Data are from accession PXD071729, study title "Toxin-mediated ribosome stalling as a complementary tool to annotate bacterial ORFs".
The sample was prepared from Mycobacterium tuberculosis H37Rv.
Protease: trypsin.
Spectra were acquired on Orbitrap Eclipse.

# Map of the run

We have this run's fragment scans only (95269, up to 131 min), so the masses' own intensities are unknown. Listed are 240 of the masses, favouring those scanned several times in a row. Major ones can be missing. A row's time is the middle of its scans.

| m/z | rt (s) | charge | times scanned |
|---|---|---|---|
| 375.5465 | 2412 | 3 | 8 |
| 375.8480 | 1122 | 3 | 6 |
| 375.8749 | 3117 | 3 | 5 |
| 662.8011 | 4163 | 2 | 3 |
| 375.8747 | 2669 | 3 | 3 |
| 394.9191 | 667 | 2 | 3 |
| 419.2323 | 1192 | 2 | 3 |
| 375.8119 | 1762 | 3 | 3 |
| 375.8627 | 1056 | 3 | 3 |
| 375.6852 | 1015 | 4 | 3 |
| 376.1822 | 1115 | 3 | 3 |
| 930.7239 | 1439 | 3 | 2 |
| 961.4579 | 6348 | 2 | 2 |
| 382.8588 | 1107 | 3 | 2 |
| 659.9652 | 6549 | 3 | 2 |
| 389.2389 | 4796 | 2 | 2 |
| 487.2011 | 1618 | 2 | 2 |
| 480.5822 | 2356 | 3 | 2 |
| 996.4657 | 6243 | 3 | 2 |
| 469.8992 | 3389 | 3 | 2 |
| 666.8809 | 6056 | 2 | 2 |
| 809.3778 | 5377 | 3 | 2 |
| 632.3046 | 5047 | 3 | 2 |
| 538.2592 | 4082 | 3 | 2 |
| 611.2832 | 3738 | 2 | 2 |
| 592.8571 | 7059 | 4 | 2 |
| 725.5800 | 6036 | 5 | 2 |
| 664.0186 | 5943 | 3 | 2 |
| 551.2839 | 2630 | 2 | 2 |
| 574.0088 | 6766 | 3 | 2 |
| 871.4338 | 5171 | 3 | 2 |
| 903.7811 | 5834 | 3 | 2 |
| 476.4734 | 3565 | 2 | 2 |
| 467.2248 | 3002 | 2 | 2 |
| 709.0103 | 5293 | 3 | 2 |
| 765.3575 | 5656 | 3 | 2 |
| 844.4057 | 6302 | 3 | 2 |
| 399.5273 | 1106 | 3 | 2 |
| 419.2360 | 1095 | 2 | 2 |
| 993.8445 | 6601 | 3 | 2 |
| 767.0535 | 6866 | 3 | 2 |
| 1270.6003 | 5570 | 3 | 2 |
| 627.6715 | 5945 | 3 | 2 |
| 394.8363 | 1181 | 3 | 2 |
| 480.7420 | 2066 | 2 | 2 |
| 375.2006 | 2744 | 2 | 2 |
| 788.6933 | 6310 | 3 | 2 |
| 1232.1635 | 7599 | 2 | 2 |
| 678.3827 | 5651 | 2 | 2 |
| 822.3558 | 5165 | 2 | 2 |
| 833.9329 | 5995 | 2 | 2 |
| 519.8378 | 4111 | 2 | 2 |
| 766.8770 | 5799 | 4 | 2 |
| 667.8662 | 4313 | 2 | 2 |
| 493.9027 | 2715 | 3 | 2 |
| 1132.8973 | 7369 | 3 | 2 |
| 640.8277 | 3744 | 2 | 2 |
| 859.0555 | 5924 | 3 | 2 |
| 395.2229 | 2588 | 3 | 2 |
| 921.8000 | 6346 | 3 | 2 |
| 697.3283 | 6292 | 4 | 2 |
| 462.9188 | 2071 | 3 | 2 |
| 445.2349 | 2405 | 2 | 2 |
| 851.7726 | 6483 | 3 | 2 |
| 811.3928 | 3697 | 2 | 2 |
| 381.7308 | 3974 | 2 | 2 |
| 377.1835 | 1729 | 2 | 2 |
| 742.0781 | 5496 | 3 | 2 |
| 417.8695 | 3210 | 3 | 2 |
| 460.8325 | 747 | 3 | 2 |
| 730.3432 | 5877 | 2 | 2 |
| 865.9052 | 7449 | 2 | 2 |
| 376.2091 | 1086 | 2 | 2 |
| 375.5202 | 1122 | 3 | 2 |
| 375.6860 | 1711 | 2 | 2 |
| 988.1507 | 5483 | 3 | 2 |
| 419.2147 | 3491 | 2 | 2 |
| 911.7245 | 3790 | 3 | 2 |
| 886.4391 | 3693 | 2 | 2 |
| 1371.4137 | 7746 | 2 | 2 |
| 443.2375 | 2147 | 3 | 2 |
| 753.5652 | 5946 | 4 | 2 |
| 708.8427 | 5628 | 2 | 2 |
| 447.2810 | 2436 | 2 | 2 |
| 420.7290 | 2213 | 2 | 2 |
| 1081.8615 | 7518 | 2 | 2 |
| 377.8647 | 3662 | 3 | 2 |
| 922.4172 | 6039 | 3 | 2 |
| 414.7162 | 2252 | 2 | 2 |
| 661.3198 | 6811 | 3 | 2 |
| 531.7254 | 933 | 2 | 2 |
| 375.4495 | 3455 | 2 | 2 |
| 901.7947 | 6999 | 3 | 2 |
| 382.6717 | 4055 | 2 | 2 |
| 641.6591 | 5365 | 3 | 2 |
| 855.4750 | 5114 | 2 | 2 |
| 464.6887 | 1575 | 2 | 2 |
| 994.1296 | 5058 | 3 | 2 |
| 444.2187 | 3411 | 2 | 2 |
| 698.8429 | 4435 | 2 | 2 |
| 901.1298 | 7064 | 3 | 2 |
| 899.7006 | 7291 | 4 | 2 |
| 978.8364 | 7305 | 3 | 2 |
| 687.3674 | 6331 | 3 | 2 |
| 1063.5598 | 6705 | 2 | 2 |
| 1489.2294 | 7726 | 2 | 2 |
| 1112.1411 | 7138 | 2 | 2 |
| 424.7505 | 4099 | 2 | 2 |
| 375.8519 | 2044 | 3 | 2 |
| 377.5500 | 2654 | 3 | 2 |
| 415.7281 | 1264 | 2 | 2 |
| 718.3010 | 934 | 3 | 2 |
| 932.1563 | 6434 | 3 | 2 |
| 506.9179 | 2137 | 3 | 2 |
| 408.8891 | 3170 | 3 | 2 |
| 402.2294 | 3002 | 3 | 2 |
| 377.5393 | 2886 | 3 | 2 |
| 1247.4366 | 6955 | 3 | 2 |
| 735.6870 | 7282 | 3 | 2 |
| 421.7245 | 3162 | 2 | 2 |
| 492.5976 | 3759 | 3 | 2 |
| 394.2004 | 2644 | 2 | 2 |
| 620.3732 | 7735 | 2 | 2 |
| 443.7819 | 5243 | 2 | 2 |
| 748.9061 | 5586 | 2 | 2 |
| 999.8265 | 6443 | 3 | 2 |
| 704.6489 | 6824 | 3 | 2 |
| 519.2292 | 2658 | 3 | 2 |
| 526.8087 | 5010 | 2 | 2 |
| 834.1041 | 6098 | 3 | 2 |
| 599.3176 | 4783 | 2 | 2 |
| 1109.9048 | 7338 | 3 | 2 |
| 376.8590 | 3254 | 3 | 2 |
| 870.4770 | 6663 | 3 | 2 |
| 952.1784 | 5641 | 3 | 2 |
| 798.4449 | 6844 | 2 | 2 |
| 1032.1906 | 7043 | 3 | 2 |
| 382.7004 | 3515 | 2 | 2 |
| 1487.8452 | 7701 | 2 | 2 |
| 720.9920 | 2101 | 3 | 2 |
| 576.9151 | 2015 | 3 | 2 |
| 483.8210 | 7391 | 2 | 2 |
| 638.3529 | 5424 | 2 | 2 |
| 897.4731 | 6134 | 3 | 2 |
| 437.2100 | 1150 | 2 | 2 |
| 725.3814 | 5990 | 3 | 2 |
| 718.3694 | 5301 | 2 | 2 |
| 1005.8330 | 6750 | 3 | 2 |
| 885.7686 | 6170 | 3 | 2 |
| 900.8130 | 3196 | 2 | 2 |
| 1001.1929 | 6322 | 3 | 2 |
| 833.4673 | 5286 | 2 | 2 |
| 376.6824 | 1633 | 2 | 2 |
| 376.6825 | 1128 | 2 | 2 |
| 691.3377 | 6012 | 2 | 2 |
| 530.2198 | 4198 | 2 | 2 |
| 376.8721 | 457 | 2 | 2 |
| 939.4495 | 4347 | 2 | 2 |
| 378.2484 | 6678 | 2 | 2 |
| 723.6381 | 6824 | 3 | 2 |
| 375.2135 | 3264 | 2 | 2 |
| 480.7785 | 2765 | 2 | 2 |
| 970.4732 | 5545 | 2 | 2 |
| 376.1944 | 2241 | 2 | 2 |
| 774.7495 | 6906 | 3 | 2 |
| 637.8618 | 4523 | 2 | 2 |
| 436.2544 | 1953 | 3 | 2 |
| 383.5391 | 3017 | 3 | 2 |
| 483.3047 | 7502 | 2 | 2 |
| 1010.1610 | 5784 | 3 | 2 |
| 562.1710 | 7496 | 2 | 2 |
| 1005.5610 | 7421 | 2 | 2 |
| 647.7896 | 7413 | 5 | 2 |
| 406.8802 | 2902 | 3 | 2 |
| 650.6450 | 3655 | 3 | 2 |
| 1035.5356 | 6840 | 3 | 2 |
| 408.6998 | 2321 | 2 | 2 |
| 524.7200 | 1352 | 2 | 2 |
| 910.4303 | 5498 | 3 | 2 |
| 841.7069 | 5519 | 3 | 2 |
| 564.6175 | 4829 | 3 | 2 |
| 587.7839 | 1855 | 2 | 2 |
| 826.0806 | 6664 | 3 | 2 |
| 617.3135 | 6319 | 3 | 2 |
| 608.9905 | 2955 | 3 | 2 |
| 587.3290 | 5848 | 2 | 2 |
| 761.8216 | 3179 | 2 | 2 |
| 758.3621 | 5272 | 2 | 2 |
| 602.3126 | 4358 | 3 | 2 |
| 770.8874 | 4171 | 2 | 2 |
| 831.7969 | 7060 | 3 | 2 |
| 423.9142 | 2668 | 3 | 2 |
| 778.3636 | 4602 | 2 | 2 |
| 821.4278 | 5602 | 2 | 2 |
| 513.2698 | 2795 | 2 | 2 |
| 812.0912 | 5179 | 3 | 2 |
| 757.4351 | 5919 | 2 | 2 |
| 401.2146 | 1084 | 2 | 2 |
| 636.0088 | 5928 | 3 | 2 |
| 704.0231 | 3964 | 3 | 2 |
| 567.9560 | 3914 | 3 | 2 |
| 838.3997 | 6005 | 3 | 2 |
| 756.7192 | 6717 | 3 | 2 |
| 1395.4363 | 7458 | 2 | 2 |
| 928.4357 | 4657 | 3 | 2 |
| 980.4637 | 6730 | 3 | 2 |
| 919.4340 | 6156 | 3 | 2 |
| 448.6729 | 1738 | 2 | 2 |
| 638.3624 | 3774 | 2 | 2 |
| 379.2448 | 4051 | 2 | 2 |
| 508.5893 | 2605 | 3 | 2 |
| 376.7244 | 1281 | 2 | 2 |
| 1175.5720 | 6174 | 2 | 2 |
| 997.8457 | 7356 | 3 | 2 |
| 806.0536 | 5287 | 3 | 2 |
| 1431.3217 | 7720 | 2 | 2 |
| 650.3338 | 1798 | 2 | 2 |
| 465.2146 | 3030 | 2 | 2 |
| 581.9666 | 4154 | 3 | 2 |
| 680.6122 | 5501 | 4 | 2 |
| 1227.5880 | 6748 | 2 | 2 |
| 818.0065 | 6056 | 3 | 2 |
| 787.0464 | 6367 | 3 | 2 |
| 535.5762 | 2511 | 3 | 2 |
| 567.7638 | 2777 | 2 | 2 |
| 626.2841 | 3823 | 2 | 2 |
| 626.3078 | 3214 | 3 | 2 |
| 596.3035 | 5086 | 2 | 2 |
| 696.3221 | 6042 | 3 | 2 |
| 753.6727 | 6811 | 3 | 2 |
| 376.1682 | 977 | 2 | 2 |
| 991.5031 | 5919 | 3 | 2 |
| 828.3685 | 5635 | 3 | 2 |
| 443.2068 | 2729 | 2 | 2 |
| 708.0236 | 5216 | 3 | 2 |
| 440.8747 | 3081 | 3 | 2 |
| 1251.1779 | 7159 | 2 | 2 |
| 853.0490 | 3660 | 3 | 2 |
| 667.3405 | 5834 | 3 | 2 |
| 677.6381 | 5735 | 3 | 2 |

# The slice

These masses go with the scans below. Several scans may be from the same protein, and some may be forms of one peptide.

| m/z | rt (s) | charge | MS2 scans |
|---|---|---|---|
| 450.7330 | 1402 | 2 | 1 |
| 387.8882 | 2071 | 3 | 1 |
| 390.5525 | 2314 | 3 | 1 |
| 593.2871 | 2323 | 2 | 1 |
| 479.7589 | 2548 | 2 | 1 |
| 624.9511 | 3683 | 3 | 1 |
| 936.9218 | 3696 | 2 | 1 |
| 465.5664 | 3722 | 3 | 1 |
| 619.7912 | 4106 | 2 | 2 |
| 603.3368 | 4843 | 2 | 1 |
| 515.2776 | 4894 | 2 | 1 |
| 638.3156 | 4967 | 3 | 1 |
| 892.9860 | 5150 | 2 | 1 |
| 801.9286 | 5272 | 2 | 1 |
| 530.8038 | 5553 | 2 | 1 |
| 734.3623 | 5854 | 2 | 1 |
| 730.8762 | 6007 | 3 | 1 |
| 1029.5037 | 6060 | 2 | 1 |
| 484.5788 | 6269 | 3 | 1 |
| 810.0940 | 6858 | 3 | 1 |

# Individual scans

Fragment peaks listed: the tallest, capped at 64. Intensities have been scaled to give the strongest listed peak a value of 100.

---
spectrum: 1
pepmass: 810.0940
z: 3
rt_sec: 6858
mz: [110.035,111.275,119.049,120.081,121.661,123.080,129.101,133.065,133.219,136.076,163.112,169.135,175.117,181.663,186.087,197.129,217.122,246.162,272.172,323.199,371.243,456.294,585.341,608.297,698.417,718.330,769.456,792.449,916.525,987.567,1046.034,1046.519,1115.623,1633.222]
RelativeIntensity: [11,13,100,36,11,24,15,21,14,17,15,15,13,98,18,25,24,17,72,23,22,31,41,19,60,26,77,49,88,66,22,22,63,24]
Explained peaks: no assignments
Match: unidentified

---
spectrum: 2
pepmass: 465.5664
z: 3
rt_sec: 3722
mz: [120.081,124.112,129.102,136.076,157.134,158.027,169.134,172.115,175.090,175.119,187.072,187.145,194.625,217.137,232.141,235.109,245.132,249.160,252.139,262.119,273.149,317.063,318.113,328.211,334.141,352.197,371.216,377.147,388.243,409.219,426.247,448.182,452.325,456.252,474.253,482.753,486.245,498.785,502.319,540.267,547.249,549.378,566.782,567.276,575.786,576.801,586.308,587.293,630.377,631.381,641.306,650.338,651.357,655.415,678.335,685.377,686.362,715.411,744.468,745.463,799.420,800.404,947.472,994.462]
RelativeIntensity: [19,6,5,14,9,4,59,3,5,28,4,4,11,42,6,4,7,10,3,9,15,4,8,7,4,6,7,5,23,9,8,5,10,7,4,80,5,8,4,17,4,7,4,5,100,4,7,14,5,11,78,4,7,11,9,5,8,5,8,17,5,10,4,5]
Explained peaks: 120.081: immonium F, 175.119: y1, 187.072: internal-AD, 194.625: y3++, 217.137: a2, 245.132: b2, 252.139: y4++, 262.119: internal-FN, 318.113: internal-MAD, 334.141: internal-ADF, 352.197: y6++, 371.216: y3-NH3, 377.147: internal-DFN, 388.243: y3, 409.219: y7++, 448.182: internal-ADFN, 482.753: y8++, 486.245: y4-NH3, 540.267: y9++, 566.782: y10-H2O++, 567.276: y10-NH3++, 575.786: y10++, 586.308: y5-H2O, 587.293: y5-NH3, 641.306: y11++, 685.377: y6-H2O, 686.362: y6-NH3, 799.420: y7-H2O, 800.404: y7-NH3, 947.472: y8-NH3
Match: IMADFNVTDGRR
Estimated probability: 99%
Competing matches: n/a
Protein: Acetoacetate decarboxylase (Rv3519, O53564)

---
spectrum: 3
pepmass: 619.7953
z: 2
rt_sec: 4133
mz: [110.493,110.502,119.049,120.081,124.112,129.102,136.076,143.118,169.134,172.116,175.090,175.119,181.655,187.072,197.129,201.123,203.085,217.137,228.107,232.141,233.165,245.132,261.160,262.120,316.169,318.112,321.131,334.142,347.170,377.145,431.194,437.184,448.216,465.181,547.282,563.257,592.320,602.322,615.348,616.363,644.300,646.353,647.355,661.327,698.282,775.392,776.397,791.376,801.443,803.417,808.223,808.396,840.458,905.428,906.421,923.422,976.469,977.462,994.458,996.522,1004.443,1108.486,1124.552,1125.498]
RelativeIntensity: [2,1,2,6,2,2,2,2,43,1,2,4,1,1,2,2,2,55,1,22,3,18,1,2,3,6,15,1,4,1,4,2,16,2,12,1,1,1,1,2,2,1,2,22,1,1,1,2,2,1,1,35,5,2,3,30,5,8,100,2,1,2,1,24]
Against scan 2, this peptide measures about 156.10 Da lighter. Shared peaks include scan 2's b2 and y1. Shifted by that mass, divided by the ion's charge: that scan's y3 to 232.141 (y2 here), y11++ to 563.257 (y10++ here).
Explained peaks: 120.081: immonium F, 175.090: internal-MA-CO, 175.119: y1, 187.072: internal-AD, 201.123: internal-VT, 203.085: internal-MA, 217.137: a2, 232.141: y2, 245.132: b2, 262.120: internal-FN, 316.169: b3, 318.112: internal-MAD, 334.142: internal-ADF, 347.170: y3, 377.145: internal-DFN, 431.194: b4, 448.216: y4, 465.181: internal-MADF, 547.282: y5, 563.257: y10++, 644.300: y6-NH3, 661.327: y6, 791.376: b7, 808.396: y7, 923.422: y8, 994.458: y9, 1125.498: y10
Match: IMADFNVTDGR
Estimated probability: 99%
Competing matches: n/a
Protein: Acetoacetate decarboxylase (Rv3519, O53564)

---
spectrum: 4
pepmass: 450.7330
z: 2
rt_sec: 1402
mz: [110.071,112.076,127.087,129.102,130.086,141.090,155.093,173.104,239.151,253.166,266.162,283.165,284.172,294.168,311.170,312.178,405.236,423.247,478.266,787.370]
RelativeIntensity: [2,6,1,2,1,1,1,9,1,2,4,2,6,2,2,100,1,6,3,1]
Explained peaks: 110.071: immonium H, 129.102: y1-H2O, 130.086: y1-NH3, 478.266: y4, 787.370: y7
Match: LGDHPYAK
Estimated probability: 90%
Competing matches: n/a
Protein: Acetoacetate decarboxylase (Rv3519, O53564)

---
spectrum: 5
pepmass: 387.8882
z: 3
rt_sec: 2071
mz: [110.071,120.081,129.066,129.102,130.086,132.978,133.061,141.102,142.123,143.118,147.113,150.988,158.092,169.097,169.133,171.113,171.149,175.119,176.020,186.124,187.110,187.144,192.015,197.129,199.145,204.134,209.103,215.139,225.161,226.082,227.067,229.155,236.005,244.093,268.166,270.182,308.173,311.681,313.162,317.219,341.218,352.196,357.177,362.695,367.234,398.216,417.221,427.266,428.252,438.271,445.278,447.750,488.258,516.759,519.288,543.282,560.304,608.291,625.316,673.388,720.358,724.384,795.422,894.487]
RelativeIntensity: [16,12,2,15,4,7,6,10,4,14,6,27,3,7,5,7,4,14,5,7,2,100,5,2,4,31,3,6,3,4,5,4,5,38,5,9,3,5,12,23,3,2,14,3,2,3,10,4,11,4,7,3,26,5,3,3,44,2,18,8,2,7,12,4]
Explained peaks: 110.071: immonium H, 141.102: a2, 158.092: y1-NH3, 169.097: b2, 175.119: y1, 268.166: b3, 270.182: internal-AVV, 308.173: internal-AVH, 313.162: y6++, 341.218: internal-AVVA, 362.695: y7++, 367.234: b4, 398.216: y8++, 417.221: y4, 438.271: b5, 447.750: y9++, 488.258: y5, 608.291: y6-NH3, 625.316: y6, 724.384: y7, 795.422: y8, 894.487: y9
Match: PAVVAVHAGNAR
Estimated probability: 99%
Competing matches: n/a
Protein: Diaminopimelate decarboxylase (lysA, P9WIU7)

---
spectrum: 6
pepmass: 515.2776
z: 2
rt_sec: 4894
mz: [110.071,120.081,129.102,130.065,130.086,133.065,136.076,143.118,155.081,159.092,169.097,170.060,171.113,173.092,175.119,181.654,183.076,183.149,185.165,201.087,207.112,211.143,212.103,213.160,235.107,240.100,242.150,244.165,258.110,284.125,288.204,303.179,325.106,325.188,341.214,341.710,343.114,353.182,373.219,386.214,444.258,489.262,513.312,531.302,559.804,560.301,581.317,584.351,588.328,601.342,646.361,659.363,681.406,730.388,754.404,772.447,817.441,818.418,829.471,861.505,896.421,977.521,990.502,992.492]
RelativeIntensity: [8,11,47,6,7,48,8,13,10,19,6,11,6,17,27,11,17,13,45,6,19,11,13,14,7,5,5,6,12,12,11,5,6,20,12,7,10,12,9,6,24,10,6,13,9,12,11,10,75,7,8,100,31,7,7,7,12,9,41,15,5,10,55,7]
Explained peaks: 159.092: immonium W, 173.092: a2, 175.119: y1, 183.076: b2-H2O, 201.087: b2, 240.100: b3-H2O, 242.150: internal-AGL, 258.110: b3, 288.204: y2, 353.182: b4-H2O, 531.302: y4, 588.328: y5, 659.363: y6, 772.447: y7, 829.471: y8
Match: EAGLAGGWLR
Estimated probability: 99%
Competing matches: n/a
Protein: Uncharacterized protein Rv1276c (Rv1276c, P9WGF9)
Another precursor seems to contribute: WTNEHTAELPADLHAPTR (4+, m/z 515.51): 373.219: y3, 444.258: y4, 581.317: y5, 977.521: y9

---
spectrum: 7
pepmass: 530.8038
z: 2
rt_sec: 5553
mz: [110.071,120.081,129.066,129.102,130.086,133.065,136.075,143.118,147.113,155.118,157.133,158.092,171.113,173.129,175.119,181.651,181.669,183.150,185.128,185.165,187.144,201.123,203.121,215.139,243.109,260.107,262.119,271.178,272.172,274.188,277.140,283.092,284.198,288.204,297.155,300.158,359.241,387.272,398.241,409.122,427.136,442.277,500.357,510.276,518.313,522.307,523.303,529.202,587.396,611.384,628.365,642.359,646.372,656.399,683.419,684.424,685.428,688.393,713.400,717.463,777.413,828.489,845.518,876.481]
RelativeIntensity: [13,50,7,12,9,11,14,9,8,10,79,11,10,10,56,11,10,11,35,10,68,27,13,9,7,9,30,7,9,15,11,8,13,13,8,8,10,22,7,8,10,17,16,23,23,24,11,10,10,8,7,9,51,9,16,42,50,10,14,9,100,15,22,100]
Explained peaks: 157.133: a2, 158.092: y1-NH3, 175.119: y1, 185.128: b2, 274.188: y2, 284.198: b3, 387.272: y3, 518.313: y4, 646.372: y5, 777.413: y6, 876.481: y7
Match: AIVMQMLVR
Estimated probability: 99%
Competing matches: n/a
Protein: Acetoacetate decarboxylase (Rv3519, O53564)
Another precursor seems to contribute: IVNAIPAVVAAEPGIR (3+, m/z 530.65): 288.204: y2, 398.241: b4, 442.277: y4, 642.359: y6, 713.400: y7

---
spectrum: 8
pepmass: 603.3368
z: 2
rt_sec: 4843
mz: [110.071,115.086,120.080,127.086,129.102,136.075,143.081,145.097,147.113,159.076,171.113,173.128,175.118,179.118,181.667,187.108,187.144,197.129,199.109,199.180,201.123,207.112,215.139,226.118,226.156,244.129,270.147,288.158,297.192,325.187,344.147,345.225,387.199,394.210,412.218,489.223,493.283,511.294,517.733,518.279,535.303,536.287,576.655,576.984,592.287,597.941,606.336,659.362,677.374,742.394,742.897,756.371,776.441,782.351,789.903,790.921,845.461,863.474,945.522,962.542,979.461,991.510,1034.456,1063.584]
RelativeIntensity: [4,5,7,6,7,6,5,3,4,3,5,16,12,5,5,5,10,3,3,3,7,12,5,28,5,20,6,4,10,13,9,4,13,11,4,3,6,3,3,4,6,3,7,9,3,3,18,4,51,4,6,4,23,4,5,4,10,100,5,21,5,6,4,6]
Explained peaks: 115.086: a2, 143.081: b2, 171.113: internal-VA, 173.128: internal-TV-CO, 175.118: y1, 187.108: internal-VS, 201.123: internal-TV, 226.118: b3-H2O, 244.129: b3, 270.147: internal-TVS-H2O, 288.158: internal-TVS, 325.187: b4-H2O, 345.225: y3, 412.218: b5-H2O, 535.303: y4, 606.336: y5, 677.374: y6, 776.441: y7, 845.461: y8-H2O, 863.474: y8, 945.522: y9-NH3, 962.542: y9, 1063.584: y10
Match: AATVSVAAW(+3.99)GIR
Estimated probability: 90%
Competing matches: n/a
Protein: Uncharacterized protein Rv0968 (Rv0968, P9WKL9)

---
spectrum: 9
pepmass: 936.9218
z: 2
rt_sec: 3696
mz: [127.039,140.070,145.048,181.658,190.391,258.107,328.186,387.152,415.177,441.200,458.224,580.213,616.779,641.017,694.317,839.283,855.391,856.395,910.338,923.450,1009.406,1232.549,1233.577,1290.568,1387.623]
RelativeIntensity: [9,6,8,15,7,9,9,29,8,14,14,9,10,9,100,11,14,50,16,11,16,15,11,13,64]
Explained peaks: 258.107: b3, 387.152: b4, 580.213: y5, 694.317: y14++, 839.283: y8, 910.338: y9, 1009.406: y10, 1290.568: y13, 1387.623: y14
Match: AGEEVPPLAVAGSDDGHDH
Estimated probability: 90%
Competing matches: n/a
Protein: Uncharacterized protein Rv0968 (Rv0968, P9WKL9)

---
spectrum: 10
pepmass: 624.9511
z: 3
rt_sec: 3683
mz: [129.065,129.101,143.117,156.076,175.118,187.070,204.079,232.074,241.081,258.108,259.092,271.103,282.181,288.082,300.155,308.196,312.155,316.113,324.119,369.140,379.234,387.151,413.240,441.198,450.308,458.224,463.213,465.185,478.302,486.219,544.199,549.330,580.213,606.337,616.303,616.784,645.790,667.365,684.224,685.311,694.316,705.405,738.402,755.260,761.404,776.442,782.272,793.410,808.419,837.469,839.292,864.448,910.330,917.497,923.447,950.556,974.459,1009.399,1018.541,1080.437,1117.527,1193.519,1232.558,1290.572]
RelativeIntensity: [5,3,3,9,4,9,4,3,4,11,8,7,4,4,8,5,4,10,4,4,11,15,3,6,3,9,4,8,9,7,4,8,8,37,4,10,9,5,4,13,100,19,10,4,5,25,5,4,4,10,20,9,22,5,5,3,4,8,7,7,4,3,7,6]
Same neutral mass as scan 9, in a different charge state and at about the same time. Shared peaks include that scan's b3, b4, y5, y8, y9, y10, y13 and y14++.
Explained peaks: 129.065: b2, 156.076: y1, 187.070: internal-GE, 241.081: internal-EE-H2O, 258.108: b3, 259.092: internal-EE, 271.103: y2, 282.181: internal-PLA, 288.082: internal-DDG, 308.196: internal-PPL, 316.113: internal-GEE, 369.140: b4-H2O, 379.234: internal-PPLA, 387.151: b4, 458.224: a5, 465.185: y4, 478.302: internal-PPLAV, 486.219: b5, 580.213: y5, 645.790: y13++, 685.311: y14-H2O++, 694.316: y14++, 782.272: y7, 793.410: b8, 839.292: y8, 864.448: b9, 910.330: y9, 1009.399: y10, 1080.437: y11, 1193.519: y12, 1290.572: y13
Match: AGEEVPPLAVAGSDDGHDH
Estimated probability: 99%
Competing matches: n/a
Protein: Uncharacterized protein Rv0968 (Rv0968, P9WKL9)

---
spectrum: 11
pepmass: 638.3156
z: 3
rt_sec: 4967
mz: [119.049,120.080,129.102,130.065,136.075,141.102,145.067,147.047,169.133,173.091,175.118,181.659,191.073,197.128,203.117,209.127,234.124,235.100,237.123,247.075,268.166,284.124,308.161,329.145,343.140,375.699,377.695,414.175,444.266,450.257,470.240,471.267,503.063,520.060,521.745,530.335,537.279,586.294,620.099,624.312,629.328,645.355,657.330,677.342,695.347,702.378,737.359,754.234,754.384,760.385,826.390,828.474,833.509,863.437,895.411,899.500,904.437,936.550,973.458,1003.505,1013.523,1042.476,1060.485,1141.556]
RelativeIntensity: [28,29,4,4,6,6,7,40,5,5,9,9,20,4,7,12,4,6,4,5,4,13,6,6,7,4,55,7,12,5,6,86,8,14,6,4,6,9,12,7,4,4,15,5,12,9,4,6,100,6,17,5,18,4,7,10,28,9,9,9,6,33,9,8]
Explained peaks: 120.080: immonium F, 169.133: internal-VP-CO, 173.091: b2, 175.118: y1, 197.128: internal-VP, 268.166: internal-VPA, 284.124: internal-PAD, 377.695: y7++, 471.267: y4, 521.745: b10-H2O++, 537.279: b5, 586.294: y5, 624.312: b6, 657.330: y6, 677.342: b7-H2O, 695.347: b7, 737.359: y7-NH3, 754.384: y7, 826.390: b8, 973.458: b9, 1042.476: b10-H2O, 1060.485: b10, 1141.556: b11-H2O
Match: TANLHSAMFSVPADPAQR
Estimated probability: 99%
Competing matches: n/a
Protein: Acetoacetate decarboxylase (Rv3519, O53564)
Another precursor seems to contribute: ADAAVAAGADVVGSDDLIER (3+, m/z 638.98): 329.145: b4, 645.355: y5, 760.385: y6, 904.437: y8, 1003.505: y9

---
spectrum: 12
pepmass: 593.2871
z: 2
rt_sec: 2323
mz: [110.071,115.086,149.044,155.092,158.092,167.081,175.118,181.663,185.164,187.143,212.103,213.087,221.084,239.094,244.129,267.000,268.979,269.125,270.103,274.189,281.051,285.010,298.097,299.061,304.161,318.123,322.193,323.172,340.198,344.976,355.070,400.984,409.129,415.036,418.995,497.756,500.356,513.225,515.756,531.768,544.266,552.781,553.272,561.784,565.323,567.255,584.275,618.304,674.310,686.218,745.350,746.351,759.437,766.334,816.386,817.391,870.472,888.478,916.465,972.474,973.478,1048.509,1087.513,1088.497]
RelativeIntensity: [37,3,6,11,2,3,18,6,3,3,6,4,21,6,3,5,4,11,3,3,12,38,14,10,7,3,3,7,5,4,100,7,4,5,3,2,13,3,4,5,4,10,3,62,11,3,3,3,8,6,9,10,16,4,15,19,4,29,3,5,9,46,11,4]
Explained peaks: 110.071: immonium H, 158.092: y1-NH3, 175.118: y1, 270.103: a2, 274.189: y2, 298.097: b2, 409.129: b3-H2O, 500.356: y4, 515.756: y9-H2O++, 584.275: p-H2O++, 686.218: b6, 759.437: y7, 870.472: y8-H2O, 888.478: y8, 1048.509: y9
Match: HC(+57.02)ESGDIIVR
Estimated probability: 99%
Competing matches: n/a
Protein: Diaminopimelate decarboxylase (lysA, P9WIU7)

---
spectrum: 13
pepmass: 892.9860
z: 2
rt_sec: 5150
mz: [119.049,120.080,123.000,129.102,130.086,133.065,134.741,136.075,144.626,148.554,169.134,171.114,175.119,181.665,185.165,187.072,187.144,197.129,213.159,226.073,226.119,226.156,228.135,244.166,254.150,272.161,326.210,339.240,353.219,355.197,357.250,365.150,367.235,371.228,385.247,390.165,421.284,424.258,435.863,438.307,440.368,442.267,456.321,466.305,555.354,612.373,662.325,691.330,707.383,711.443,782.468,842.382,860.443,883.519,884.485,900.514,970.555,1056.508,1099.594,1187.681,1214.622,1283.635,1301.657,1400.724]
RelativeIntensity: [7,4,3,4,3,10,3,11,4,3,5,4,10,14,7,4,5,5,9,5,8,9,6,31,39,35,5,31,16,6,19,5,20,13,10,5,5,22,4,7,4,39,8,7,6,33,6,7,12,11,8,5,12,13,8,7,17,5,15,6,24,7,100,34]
Explained peaks: 129.102: y1-H2O, 130.086: y1-NH3, 171.114: b2, 185.165: internal-IV-CO, 213.159: internal-IV, 226.156: y2-H2O, 228.135: internal-AVG, 244.166: y2, 254.150: b3-H2O, 272.161: b3, 357.250: a4, 367.235: b4-H2O, 371.228: internal-GTIV, 385.247: b4, 424.258: y4-H2O, 442.267: y4, 466.305: b5-H2O, 555.354: y5, 612.373: y6, 711.443: y7, 782.468: y8, 883.519: y9, 884.485: p-NH3++, 970.555: y10, 1056.508: b11-H2O, 1099.594: y11, 1214.622: y12, 1283.635: y13-H2O, 1301.657: y13, 1400.724: y14
Match: LGTIVSDESTAVGLPTPK
Estimated probability: 99%
Competing matches: n/a
Protein: Diaminopimelate decarboxylase (lysA, P9WIU7)

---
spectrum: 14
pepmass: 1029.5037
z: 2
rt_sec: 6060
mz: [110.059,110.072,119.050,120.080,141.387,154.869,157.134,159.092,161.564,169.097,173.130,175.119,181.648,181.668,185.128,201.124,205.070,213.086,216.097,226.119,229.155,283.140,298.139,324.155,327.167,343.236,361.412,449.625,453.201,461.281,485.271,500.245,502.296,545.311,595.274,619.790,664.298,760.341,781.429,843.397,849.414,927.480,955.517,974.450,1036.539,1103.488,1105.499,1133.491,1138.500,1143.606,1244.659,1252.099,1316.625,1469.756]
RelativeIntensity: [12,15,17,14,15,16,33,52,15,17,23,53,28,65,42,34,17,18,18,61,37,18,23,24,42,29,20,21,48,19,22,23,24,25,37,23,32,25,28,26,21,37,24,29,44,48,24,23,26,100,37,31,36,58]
Explained peaks: 110.072: immonium H, 120.080: immonium F, 157.134: a2, 185.128: b2, 229.155: y2, 595.274: y6, 843.397: y8, 955.517: b10, 974.450: y9, 1103.488: y10
Match: ALLSQSAANVEMTFGDGHPI
Estimated probability: 90%
Competing matches: n/a
Protein: Acetoacetate decarboxylase (Rv3519, O53564)

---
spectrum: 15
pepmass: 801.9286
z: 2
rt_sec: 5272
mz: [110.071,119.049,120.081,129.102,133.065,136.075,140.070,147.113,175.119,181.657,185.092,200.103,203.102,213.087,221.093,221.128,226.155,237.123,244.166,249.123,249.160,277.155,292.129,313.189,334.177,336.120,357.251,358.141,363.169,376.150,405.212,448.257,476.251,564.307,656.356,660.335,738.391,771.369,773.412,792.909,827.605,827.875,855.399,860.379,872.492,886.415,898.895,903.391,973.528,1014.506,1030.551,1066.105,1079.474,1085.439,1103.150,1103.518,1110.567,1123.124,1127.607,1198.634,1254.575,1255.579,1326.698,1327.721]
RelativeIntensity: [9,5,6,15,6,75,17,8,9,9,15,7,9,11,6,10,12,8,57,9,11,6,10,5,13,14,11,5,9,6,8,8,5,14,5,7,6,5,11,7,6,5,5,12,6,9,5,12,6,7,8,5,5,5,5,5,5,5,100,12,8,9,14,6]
Explained peaks: 136.075: immonium Y, 175.119: y1, 200.103: internal-GAA, 221.093: internal-YG, 249.160: a2, 277.155: b2, 292.129: internal-YGA, 334.177: b3, 363.169: internal-YGAA, 405.212: b4, 448.257: a5, 476.251: b5, 564.307: y10++, 660.335: y5, 773.412: y6, 792.909: p-H2O++, 872.492: y7, 973.528: y8, 1030.551: y9, 1110.567: y10-NH3, 1127.607: y10, 1198.634: y11, 1326.698: y13
Match: LYGAAPGTVIEEINR
Estimated probability: 99%
Competing matches: n/a
Protein: Uncharacterized protein Rv1276c (Rv1276c, P9WGF9)

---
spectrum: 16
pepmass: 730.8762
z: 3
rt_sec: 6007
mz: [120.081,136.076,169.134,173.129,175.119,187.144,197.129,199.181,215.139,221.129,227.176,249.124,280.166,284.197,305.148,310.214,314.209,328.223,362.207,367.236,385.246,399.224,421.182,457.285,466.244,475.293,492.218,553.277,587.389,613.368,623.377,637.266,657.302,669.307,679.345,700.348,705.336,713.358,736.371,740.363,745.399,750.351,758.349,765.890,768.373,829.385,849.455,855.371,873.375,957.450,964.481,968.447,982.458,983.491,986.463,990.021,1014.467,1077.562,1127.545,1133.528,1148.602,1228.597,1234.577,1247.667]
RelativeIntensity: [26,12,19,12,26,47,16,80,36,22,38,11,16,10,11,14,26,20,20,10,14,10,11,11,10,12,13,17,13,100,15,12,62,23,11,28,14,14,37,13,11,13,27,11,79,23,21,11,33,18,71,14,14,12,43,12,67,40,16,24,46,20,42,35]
Explained peaks: no assignments
Match: unassigned
A peptide near this m/z would explain some peaks: THLMDAVPVTLGQEFSGYAR (3+, m/z 731.37): 175.119: y1, 466.244: y4, 669.307: b6, 768.373: b7, 829.385: y7, 1014.467: y9, 1127.545: y10, 1228.597: y11

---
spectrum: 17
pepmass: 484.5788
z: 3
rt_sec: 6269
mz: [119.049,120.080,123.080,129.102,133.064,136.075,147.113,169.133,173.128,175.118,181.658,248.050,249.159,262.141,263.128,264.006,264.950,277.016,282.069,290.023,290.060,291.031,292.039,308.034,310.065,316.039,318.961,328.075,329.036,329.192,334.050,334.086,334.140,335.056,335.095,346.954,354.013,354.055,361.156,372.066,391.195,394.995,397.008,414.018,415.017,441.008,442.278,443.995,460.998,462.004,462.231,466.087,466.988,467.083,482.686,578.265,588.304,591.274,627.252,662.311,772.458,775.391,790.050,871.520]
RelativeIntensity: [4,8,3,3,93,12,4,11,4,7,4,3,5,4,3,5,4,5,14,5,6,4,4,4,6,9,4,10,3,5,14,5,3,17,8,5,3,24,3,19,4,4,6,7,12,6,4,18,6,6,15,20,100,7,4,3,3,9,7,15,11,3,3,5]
Explained peaks: 120.080: immonium F, 175.118: y1, 391.195: y3, 462.231: y4, 578.265: b5, 591.274: y5, 662.311: y6, 775.391: y7
Match: LMFADVLAEASER
Estimated probability: 90%
Competing matches: n/a
Protein: Uncharacterized protein Rv0968 (Rv0968, P9WKL9)

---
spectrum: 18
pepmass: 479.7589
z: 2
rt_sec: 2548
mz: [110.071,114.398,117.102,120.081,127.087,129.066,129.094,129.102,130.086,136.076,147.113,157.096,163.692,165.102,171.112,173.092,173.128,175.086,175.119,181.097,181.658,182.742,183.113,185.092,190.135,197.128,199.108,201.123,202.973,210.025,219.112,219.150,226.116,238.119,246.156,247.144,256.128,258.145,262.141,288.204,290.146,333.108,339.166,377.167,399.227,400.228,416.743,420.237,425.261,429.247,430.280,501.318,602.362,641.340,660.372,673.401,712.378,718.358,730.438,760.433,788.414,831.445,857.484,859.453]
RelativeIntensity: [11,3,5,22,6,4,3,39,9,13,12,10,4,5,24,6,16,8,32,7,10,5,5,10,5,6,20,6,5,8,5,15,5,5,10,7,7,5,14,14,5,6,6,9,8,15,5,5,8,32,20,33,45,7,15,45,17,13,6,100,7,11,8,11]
Explained peaks: 110.071: immonium H, 120.081: immonium F, 175.119: y1, 219.150: a2, 247.144: b2, 288.204: y2, 425.261: y3, 641.340: y5, 712.378: y6, 859.453: y7
Match: VFATDHLR
Estimated probability: 99%
Competing matches: n/a
Protein: Diaminopimelate decarboxylase (lysA, P9WIU7)
Another precursor seems to contribute: TPSATAALAR (2+, m/z 479.77): 199.108: b2, 246.156: y2, 430.280: y4, 501.318: y5, 602.362: y6, 673.401: y7, 760.433: y8, 857.484: y9

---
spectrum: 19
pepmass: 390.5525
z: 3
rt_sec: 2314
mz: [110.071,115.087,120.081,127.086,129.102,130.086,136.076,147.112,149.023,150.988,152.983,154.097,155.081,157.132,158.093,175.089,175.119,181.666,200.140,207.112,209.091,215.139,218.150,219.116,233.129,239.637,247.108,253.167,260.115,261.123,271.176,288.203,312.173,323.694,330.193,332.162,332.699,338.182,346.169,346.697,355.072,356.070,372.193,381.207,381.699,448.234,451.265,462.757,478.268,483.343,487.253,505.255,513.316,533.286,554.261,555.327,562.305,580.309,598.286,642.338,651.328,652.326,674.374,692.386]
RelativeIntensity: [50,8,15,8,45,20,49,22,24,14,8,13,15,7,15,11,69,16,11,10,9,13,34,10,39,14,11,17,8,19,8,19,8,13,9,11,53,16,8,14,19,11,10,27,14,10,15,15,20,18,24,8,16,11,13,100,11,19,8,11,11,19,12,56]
Explained peaks: 110.071: immonium H, 127.086: b2-NH3++, 129.102: y1-H2O, 130.086: y1-NH3, 136.076: immonium Y, 147.112: y1, 200.140: y2-H2O, 218.150: y2, 239.637: y4++, 253.167: b2-NH3, 332.162: internal-PYA, 338.182: b6-NH3++, 346.697: b6++, 478.268: y4, 555.327: b5, 674.374: b6-H2O, 692.386: b6
Match: LRLGDHPYAK
Estimated probability: 99%
Competing matches: n/a
Protein: Acetoacetate decarboxylase (Rv3519, O53564)

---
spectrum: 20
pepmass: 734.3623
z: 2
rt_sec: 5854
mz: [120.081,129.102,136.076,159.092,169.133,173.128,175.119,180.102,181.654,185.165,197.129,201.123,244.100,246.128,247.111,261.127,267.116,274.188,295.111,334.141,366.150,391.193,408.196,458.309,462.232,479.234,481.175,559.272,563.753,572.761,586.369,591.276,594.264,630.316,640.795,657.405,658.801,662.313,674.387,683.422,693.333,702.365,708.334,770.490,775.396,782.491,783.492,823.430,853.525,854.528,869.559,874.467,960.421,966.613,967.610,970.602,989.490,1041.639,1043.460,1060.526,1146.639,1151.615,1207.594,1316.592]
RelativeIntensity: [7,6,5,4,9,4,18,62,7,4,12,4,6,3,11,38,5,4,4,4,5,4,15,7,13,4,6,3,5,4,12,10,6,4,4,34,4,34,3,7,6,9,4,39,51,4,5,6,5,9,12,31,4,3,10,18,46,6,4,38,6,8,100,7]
Compared with scan 17, the neutral mass is about 16.00 Da heavier. The peaks in common include scan 17's y1, y3, y4, y5, y6 and y7. Moved by the same mass: scan 17's b5 to 594.264.
Explained peaks: 120.081: immonium F, 175.119: y1, 197.129: b2-CH4SO, 261.127: b2, 267.116: internal-M(+15.99)F-CO, 295.111: internal-M(+15.99)F, 334.141: internal-FAD, 366.150: internal-M(+15.99)FA, 391.193: y3, 408.196: b3, 462.232: y4, 479.234: b4, 481.175: internal-M(+15.99)FAD, 591.276: y5, 594.264: b5, 662.313: y6, 693.333: b6, 702.365: p-CH4SO++, 775.396: y7, 874.467: y8, 989.490: y9, 1060.526: y10, 1207.594: y11
Match: LM(+15.99)FADVLAEASER
Estimated probability: 99%
Competing matches: n/a
Protein: Uncharacterized protein Rv0968 (Rv0968, P9WKL9)
Another precursor seems to contribute: KTDDVAGDGTTTATVLAQALVR (3+, m/z 735.06): 274.188: y2, 458.309: y4, 559.272: b5, 586.369: y5, 657.405: y6, 770.490: y7, 869.559: y8, 970.602: y9, 1041.639: y10

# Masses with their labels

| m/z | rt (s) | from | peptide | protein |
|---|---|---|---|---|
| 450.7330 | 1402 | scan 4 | LGDHPYAK | Acetoacetate decarboxylase (O53564) |
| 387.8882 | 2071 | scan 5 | PAVVAVHAGNAR | lysA |
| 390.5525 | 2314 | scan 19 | LRLGDHPYAK | Acetoacetate decarboxylase (O53564) |
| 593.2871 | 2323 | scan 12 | HC(+57.02)ESGDIIVR | lysA |
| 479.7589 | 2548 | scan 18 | VFATDHLR | lysA |
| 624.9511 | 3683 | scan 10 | AGEEVPPLAVAGSDDGHDH | Rv0968 |
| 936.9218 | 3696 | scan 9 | AGEEVPPLAVAGSDDGHDH | Rv0968 |
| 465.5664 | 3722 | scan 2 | IMADFNVTDGRR | Acetoacetate decarboxylase (O53564) |
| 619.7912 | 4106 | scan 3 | IMADFNVTDGR | Acetoacetate decarboxylase (O53564) |
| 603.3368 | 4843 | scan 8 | AATVSVAAW(+3.99)GIR | Rv0968 |
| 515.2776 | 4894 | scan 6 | EAGLAGGWLR | Rv1276c |
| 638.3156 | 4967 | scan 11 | TANLHSAMFSVPADPAQR | Acetoacetate decarboxylase (O53564) |
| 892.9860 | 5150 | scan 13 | LGTIVSDESTAVGLPTPK | lysA |
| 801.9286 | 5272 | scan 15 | LYGAAPGTVIEEINR | Rv1276c |
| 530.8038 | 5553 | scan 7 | AIVMQMLVR | Acetoacetate decarboxylase (O53564) |
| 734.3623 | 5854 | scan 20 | LM(+15.99)FADVLAEASER | Rv0968 |
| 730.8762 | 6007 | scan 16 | unassigned | - |
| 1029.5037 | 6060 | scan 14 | ALLSQSAANVEMTFGDGHPI | Acetoacetate decarboxylase (O53564) |
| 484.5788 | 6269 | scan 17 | LMFADVLAEASER | Rv0968 |
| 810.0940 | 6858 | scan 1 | unassigned | - |

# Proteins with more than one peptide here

- Scans 2, 3, 4, 7, 11, 14 and 19: 7 peptides of Acetoacetate decarboxylase (Rv3519, O53564). These scans cover residues 21-38, 55-63, 124-135, 197-206 and 217-236 of its 236 residues.
- Scans 5, 12, 13 and 18: 4 peptides of Diaminopimelate decarboxylase (lysA, P9WIU7). These scans cover residues 199-206, 279-296, 374-383 and 419-430 of its 447 residues.
- Scans 6 and 15: 2 peptides of Uncharacterized protein Rv1276c (Rv1276c, P9WGF9). These scans cover residues 26-35 and 71-85 of its 158 residues.
- Scans 8, 9, 10, 17 and 20: 3 peptides of Uncharacterized protein Rv0968 (Rv0968, P9WKL9). These scans cover residues 38-49 and 67-98 of its 98 residues.